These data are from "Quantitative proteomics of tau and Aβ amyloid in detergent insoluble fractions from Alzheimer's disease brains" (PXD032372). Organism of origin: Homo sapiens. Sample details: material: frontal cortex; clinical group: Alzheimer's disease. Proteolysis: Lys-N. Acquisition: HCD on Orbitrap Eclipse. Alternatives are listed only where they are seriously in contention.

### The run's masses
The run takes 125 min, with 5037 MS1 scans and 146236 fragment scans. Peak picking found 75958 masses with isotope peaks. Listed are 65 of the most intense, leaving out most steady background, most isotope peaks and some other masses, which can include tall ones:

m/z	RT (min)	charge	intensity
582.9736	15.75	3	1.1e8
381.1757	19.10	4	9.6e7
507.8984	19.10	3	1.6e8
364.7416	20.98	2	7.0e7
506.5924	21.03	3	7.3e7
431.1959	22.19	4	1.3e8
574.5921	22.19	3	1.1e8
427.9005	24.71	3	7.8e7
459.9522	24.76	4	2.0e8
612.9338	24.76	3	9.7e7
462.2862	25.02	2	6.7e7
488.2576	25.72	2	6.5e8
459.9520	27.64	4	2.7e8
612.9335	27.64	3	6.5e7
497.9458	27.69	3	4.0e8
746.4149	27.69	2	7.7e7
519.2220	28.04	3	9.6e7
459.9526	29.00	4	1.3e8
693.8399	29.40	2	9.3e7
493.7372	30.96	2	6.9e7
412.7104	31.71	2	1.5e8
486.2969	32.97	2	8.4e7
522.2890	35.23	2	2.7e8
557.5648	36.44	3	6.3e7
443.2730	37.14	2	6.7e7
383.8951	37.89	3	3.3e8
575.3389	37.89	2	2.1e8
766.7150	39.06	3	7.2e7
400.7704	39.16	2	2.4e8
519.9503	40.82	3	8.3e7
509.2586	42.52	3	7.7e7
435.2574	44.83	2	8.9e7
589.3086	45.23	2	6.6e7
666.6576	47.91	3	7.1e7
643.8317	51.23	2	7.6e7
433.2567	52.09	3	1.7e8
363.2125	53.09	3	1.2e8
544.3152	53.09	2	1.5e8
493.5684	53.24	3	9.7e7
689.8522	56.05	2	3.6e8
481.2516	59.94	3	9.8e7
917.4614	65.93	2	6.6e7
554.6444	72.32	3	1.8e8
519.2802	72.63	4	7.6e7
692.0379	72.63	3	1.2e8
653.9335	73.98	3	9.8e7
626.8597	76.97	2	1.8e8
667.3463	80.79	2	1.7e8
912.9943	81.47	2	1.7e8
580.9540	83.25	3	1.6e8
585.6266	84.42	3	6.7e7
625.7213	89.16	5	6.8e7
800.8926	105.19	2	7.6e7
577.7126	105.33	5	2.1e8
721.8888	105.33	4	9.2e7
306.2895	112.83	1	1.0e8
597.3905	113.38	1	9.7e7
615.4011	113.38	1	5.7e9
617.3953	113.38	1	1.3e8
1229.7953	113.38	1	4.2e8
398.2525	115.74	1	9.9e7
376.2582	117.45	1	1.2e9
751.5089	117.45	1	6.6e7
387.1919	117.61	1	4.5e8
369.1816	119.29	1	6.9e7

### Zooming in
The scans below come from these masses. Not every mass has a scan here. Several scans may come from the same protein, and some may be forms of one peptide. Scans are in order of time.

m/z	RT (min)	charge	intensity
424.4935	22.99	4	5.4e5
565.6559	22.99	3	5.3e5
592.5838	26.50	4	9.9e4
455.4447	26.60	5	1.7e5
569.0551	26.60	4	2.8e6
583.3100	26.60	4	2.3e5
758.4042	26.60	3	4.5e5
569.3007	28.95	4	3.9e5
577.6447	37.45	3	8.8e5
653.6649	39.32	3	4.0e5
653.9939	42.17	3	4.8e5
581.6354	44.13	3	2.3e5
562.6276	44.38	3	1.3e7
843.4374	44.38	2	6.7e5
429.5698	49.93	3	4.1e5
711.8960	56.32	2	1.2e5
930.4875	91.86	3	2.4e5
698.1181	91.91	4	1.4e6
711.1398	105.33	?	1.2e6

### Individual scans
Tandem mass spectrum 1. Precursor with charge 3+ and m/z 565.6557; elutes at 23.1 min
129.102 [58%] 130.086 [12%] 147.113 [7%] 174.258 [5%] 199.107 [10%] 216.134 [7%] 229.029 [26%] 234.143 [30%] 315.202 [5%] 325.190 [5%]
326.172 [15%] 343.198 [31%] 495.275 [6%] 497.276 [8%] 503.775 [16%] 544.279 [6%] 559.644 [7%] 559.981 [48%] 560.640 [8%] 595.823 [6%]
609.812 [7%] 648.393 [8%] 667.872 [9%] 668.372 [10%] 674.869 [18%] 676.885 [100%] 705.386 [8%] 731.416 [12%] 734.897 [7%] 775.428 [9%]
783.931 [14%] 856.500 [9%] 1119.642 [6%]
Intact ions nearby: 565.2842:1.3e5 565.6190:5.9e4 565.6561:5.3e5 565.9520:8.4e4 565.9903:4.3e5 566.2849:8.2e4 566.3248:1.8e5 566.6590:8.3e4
Fragment ions: 129.102: y1-18, 130.086: y1-17, 147.113: y1, 216.134: y2-18, 234.143: y2, 315.202: a3, 325.190: b3-18, 326.172: b3-17, 343.198: b3, 559.981: prec-17^3, 609.812: b11-17^2, 648.393: y6, 668.372: y12-17^2, 674.869: b12^2, 676.885: y12^2, 731.416: b13^2, 783.931: y14^2
Candidates, best first:
1. KVDPRKDAHSTLLSK 0.99
Source protein: Protein NipSnap homolog 1 (NIPSNAP1, Q9BPW8)

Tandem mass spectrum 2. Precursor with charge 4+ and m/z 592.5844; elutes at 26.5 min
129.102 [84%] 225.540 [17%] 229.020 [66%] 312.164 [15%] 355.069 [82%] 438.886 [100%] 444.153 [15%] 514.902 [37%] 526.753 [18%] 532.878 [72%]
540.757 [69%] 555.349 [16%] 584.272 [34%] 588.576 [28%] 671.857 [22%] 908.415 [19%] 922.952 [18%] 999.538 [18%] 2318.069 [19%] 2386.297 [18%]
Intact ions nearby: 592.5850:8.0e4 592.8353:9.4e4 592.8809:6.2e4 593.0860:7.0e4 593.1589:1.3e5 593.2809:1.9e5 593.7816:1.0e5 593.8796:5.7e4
Fragment ions: nothing assigned
Candidates, best first: no peptide assigned

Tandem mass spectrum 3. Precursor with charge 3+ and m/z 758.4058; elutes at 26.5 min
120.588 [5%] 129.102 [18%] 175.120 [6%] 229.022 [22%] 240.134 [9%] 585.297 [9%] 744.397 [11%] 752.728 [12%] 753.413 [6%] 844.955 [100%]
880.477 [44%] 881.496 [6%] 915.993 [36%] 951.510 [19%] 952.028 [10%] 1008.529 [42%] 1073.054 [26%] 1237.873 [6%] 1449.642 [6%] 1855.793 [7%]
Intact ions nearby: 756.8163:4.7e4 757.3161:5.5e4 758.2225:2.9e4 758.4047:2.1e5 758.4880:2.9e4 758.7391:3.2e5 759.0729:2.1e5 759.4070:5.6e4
Fragment ions: 175.120: y1, 240.134: b2-18, 585.297: b6, 744.397: y14-17^2, 752.728: prec-17^3, 844.955: y16^2, 880.477: y17^2, 915.993: y18^2, 951.510: y19^2, 1008.529: y20^2, 1073.054: y21^2
Candidates, best first:
1. KENAAAPSPVRAPAPSPAKEER 0.90
Source protein: Paralemmin-1 (PALM, O75781)

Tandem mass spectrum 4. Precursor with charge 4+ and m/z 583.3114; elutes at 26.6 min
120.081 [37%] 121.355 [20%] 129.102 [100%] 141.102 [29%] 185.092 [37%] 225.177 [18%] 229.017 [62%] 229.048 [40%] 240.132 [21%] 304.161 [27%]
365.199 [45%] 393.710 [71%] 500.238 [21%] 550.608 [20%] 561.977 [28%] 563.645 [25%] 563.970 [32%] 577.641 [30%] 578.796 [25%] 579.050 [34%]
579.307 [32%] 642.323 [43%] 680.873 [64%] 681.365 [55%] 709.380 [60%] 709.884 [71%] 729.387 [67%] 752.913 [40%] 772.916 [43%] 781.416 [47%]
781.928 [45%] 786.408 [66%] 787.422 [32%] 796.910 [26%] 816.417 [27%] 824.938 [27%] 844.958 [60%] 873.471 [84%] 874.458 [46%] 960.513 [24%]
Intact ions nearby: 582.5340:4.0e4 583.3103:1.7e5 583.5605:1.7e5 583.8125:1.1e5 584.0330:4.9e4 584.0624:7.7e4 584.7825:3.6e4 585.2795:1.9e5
Fragment ions: nothing assigned
Candidates, best first: unidentified

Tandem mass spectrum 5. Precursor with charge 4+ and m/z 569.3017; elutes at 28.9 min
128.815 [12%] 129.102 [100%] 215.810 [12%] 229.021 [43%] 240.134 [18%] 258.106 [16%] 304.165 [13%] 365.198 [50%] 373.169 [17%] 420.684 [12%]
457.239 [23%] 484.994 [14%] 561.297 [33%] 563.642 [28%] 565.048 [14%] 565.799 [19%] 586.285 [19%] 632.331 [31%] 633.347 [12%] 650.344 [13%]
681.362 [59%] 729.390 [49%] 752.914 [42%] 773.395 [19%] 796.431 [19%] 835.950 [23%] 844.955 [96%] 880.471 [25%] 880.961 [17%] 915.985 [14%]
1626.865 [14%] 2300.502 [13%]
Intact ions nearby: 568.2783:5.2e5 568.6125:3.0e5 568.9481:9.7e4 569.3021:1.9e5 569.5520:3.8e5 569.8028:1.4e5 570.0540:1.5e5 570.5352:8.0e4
Relative to scan 3, the neutral mass is about 0.98 Da heavier. Recurring here: scan 3's y16^2, y17^2 and y18^2. Moved by the same mass: scan 3's b6 to 586.285.
Fragment ions: 240.134: b2-18, 258.106: int(N(+0.98)AA), 304.165: y2, 365.198: y6^2, 373.169: b3, 457.239: y8^2, 561.297: y4, 563.642: y16^3, 565.048: prec-17^4, 586.285: b6, 632.331: y5, 681.362: b14^2, 729.390: y6, 752.914: y14^2, 773.395: b16^2, 796.431: y15^2, 835.950: y16-18^2, 844.955: y16^2, 880.471: y17^2, 915.985: y18^2
Candidates, best first:
1. KEN(+0.98)AAAPSPVRAPAPSPAKEER 0.95
Source protein: Paralemmin-1 (PALM, O75781)

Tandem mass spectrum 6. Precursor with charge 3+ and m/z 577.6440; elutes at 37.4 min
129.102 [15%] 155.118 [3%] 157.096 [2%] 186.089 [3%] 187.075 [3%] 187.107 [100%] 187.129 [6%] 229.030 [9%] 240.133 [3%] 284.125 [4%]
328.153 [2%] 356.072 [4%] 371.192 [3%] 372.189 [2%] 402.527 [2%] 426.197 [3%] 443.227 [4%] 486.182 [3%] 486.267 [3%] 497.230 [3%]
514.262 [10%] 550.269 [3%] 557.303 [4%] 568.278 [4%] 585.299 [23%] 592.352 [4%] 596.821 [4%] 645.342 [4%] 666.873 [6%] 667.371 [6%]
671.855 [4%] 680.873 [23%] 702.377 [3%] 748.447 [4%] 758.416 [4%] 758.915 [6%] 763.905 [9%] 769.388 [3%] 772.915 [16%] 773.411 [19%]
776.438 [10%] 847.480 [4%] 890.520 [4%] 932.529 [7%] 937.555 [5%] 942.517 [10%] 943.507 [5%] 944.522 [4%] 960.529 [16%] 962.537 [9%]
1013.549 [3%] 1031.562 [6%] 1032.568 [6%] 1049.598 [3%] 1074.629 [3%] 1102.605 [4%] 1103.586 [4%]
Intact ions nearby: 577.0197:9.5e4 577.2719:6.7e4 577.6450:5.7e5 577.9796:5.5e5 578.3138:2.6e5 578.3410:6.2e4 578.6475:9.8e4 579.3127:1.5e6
Fragment ions: 186.089: int(NA), 187.107: y2, 240.133: b2-18, 371.192: y4, 372.189: b3, 426.197: b4-17, 443.227: b4, 486.267: a5, 497.230: b5-17, 514.262: b5, 557.303: a6, 568.278: b6-17, 585.299: b6, 596.821: b12^2, 645.342: b13^2, 671.855: b14-18^2, 680.873: b14^2, 763.905: b16-18^2, 769.388: b8, 772.915: b16^2, 773.411: b16^2+i, 847.480: y9-18, 944.522: y10-18, 962.537: y10, 1031.562: y11-18, 1032.568: y11-18+i, 1103.586: b11-18
Candidates, best first:
1. KENAAAPSPVRAPAPSPA 0.99
Source protein: Paralemmin-1 (PALM, O75781)

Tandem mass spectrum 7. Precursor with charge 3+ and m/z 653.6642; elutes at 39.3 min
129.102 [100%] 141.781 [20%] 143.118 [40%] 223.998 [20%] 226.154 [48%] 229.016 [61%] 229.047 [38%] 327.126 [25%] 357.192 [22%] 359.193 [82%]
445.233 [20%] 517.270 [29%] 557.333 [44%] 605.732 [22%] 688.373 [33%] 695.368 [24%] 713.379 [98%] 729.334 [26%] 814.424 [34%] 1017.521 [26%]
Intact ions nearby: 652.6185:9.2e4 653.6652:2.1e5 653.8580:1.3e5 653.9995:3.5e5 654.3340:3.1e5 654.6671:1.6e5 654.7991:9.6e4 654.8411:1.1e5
Fragment ions: 226.154: int(PK), 357.192: y7^2, 359.193: b3, 445.233: b8^2, 517.270: y5, 557.333: b5, 688.373: b6, 695.368: y7-18, 713.379: y7, 814.424: y8, 1017.521: b9
Candidates, best first:
1. KTEVVMNSQQTPVGTPKD 0.90
Source protein: Paralemmin-1 (PALM, O75781)

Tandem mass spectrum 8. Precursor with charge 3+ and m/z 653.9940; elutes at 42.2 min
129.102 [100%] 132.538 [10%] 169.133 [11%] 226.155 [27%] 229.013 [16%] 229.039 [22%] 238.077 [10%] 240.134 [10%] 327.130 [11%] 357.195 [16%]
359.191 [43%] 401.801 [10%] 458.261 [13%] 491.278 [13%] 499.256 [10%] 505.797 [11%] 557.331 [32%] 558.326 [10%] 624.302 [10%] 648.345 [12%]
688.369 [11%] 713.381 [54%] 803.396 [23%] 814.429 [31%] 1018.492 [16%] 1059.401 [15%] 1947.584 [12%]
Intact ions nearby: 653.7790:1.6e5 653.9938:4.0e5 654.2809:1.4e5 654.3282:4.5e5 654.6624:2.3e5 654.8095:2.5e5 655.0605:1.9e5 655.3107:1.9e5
Against scan 7, the neutral mass is about 0.99 Da heavier. Shared peaks include scan 7's b3, b5, b6, y7, y7^2 and y8. Moved by the same mass: scan 7's b9 to 1018.492.
Fragment ions: 226.155: int(PK), 357.195: y7^2, 359.191: b3, 458.261: b4, 499.256: y5-18, 557.331: b5, 624.302: b11^2, 688.369: b6, 713.381: y7, 803.396: b7, 814.429: y8, 1018.492: b9
Candidates, best first:
1. KTEVVMN(+0.98)SQQTPVGTPKD 0.90
Source protein: Paralemmin-1 (PALM, O75781)

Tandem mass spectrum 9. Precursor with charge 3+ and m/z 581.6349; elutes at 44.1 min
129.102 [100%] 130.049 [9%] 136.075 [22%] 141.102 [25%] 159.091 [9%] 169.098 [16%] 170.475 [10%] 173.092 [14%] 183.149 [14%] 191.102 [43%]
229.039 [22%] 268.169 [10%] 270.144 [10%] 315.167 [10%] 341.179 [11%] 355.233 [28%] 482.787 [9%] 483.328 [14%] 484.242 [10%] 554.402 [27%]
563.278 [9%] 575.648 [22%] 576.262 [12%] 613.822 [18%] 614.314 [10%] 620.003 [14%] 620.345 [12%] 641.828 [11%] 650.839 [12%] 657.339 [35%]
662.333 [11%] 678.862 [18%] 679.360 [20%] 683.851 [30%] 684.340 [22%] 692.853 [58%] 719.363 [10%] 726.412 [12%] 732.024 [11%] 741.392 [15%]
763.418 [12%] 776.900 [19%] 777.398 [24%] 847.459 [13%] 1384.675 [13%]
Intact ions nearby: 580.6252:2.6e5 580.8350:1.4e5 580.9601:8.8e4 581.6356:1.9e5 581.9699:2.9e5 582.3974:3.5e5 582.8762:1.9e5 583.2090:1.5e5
Fragment ions: 173.092: y2-18, 191.102: y2, 270.144: b4-18^2, 315.167: b2, 341.179: y4-18, 613.822: b10^2, 657.339: b11^2, 683.851: b12-18^2, 684.340: b12-17^2, 692.853: b12^2, 741.392: b13^2, 776.900: b14^2, 777.398: b14^2+i
Candidates, best first:
1. KE(+57.02)IEVLERGDSAPATA 0.30
Source protein: Paralemmin-1 (PALM, O75781), if the peptide is right

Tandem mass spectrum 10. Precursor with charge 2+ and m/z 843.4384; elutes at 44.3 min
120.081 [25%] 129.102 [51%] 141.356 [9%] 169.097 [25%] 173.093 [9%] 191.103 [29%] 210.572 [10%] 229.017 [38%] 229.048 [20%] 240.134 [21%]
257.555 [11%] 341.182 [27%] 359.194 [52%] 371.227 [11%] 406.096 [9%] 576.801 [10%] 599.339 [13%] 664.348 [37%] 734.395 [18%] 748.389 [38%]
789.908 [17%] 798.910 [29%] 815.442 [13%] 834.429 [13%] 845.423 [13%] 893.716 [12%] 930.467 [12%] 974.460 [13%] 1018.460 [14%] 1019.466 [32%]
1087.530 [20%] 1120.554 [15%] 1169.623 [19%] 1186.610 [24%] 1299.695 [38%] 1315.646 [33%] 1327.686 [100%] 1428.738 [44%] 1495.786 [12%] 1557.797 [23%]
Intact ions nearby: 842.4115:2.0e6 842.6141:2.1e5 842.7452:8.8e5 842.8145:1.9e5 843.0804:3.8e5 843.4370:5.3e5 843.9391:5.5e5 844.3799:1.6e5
Fragment ions: 169.097: int(AP), 173.093: y2-18, 191.103: y2, 240.134: b2-18, 341.182: y4-18, 359.194: y4, 371.227: b3, 576.801: b10-17^2, 599.339: b5, 664.348: b12^2, 748.389: b14^2, 789.908: b15-18^2, 798.910: b15^2, 834.429: prec-18^2, 845.423: y9, 974.460: y10, 1087.530: y11, 1169.623: b10, 1186.610: y12, 1299.695: a12, 1315.646: y13, 1327.686: b12, 1428.738: y14, 1495.786: b14, 1557.797: y15
Candidates, best first:
1. KEIEVLERGDSAPATA 0.99
Source protein: Paralemmin-1 (PALM, O75781)

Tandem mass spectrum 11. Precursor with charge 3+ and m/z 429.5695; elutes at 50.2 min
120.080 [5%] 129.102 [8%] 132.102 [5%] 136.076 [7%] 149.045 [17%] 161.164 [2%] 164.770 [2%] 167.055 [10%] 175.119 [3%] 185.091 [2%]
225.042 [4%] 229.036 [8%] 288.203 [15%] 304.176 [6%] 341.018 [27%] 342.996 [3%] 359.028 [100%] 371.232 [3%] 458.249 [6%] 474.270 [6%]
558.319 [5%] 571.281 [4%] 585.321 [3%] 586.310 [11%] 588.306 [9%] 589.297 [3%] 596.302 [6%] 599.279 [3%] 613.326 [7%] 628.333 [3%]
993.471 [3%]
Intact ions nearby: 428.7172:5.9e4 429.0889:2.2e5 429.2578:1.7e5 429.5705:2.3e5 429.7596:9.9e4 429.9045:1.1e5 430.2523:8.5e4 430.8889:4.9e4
Fragment ions: nothing assigned
Candidates, best first: unassigned

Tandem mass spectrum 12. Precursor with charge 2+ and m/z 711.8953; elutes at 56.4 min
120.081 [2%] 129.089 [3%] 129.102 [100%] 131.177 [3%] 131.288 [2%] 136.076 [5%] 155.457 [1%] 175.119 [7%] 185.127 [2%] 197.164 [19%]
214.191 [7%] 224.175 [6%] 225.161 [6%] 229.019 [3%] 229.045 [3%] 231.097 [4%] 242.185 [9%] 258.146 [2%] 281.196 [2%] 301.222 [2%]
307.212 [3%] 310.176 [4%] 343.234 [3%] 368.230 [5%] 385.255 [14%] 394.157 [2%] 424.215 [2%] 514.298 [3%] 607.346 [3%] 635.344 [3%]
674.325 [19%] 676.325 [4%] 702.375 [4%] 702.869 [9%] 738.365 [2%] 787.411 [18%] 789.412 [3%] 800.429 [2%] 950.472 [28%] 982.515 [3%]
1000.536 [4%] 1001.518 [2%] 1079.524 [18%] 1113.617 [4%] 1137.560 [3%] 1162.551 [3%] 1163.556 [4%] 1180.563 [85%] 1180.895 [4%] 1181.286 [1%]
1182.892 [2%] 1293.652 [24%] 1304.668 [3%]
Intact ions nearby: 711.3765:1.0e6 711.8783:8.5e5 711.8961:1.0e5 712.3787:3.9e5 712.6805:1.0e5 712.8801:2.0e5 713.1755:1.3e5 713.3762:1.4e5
Fragment ions: 136.076: immonium Y, 214.191: a2, 224.175: b2-18, 225.161: b2-17, 242.185: b2, 310.176: y2, 800.429: b7, 982.515: b9-18, 1000.536: b9, 1113.617: b10
Candidates, best first:
1. KLLSNDEVTIKY 0.90
Source protein: Protein TFG (TFG, Q92734)
Further peaks fit a co-eluting peptide: KITEYLC(+57.02)EPLR [z=2] - 175.119: y1, 343.234: b3, 385.255: y3, 514.298: y4, 635.344: b5, 787.411: y6, 950.472: y7, 1079.524: y8, 1180.563: y9, 1293.652: y10

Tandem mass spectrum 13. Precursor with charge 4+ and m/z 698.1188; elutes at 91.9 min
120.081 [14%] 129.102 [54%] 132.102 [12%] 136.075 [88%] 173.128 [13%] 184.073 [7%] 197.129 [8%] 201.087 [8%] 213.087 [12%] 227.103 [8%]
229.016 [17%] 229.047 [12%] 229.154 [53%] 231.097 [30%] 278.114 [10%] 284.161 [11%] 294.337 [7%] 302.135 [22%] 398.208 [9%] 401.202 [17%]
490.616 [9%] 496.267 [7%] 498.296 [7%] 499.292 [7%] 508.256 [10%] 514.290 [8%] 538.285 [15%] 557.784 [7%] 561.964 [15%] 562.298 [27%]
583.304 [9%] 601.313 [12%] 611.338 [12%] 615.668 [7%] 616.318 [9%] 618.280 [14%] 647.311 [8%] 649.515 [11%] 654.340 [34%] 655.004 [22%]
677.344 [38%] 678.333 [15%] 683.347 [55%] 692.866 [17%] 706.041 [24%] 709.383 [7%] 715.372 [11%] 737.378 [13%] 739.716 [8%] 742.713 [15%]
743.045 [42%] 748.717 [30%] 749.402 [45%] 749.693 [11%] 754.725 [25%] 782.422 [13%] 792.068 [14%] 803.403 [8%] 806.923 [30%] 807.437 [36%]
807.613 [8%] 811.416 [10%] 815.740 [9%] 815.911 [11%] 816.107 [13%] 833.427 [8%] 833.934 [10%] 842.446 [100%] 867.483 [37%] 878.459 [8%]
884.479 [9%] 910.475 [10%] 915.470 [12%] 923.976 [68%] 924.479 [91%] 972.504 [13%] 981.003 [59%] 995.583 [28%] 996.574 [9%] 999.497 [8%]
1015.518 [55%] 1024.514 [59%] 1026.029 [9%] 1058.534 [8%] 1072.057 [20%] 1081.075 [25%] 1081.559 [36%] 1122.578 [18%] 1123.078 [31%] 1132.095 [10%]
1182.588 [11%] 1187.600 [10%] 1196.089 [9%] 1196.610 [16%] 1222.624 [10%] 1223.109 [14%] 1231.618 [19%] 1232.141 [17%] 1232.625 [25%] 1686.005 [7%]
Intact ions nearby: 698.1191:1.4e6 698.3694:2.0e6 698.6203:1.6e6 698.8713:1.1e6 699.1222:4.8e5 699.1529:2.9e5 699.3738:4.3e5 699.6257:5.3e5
Fragment ions: 120.081: immonium F, 136.075: immonium Y, 201.087: int(EA), 213.087: int(TE-18), 227.103: int(PE), 229.154: y2, 231.097: int(TE), 278.114: int(YN), 302.135: int(TEA), 401.202: int(TEAV), 498.296: b8^2, 538.285: b13^3, 561.964: b14^3, 562.298: b14^3+i, 611.338: b10^2, 616.318: b15^3, 618.280: int(PEYLD), 654.340: b16^3, 683.347: b17^3, 692.866: b11^2, 749.402: b12^2, 754.725: b19^3, 806.923: b13^2, 833.427: b14-18^2, 833.934: b14-17^2, 842.446: b14^2, 867.483: b7, 915.470: b15-17^2, 923.976: b15^2, 924.479: b15^2+i, 972.504: b16-17^2, 981.003: b16^2, 995.583: b8, 1015.518: b17-18^2, 1024.514: b17^2, 1072.057: b18-18^2, 1081.075: b18^2, 1122.578: b19-18^2, 1123.078: b19-17^2, 1187.600: b20-17^2, 1196.089: b20^2, 1222.624: b21-18^2, 1223.109: b21-17^2, 1231.618: b21^2
Candidates, best first:
1. KIQFHNVKPEYLDAYNSLTEAVLP 0.99
Source protein: Protein NipSnap homolog 1 (NIPSNAP1, Q9BPW8)

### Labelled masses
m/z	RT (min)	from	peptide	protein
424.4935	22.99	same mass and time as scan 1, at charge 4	KVDPRKDAHSTLLSK	NIPSNAP1
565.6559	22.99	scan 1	KVDPRKDAHSTLLSK	NIPSNAP1
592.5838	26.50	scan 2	not assigned	-
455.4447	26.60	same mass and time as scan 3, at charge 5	KENAAAPSPVRAPAPSPAKEER	PALM
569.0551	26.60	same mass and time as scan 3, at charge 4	KENAAAPSPVRAPAPSPAKEER	PALM
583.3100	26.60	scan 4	not assigned	-
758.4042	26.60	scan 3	KENAAAPSPVRAPAPSPAKEER	PALM
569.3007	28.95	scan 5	KEN(+0.98)AAAPSPVRAPAPSPAKEER	PALM
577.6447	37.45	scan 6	KENAAAPSPVRAPAPSPA	PALM
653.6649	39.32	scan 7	KTEVVMNSQQTPVGTPKD	PALM
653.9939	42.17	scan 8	KTEVVMN(+0.98)SQQTPVGTPKD	PALM
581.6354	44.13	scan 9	KE(+57.02)IEVLERGDSAPATA (only a guess)	PALM, if the peptide is right
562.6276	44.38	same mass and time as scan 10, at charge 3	KEIEVLERGDSAPATA	PALM
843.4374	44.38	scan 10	KEIEVLERGDSAPATA	PALM
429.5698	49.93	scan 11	not assigned	-
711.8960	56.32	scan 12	KLLSNDEVTIKY	TFG
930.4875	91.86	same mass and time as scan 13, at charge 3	KIQFHNVKPEYLDAYNSLTEAVLP	NIPSNAP1
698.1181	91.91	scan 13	KIQFHNVKPEYLDAYNSLTEAVLP	NIPSNAP1
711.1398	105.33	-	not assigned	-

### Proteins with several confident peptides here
- Scans 1 and 13: 2 peptides of Protein NipSnap homolog 1 (NIPSNAP1, Q9BPW8). These scans cover residues 51-65 and 73-96 of its 284 residues.
- Scans 3, 5, 6, 7, 8 and 10: 4 peptides of Paralemmin-1 (PALM, O75781). These scans cover residues 93-148 of its 387 residues. Scan 9 may belong here too.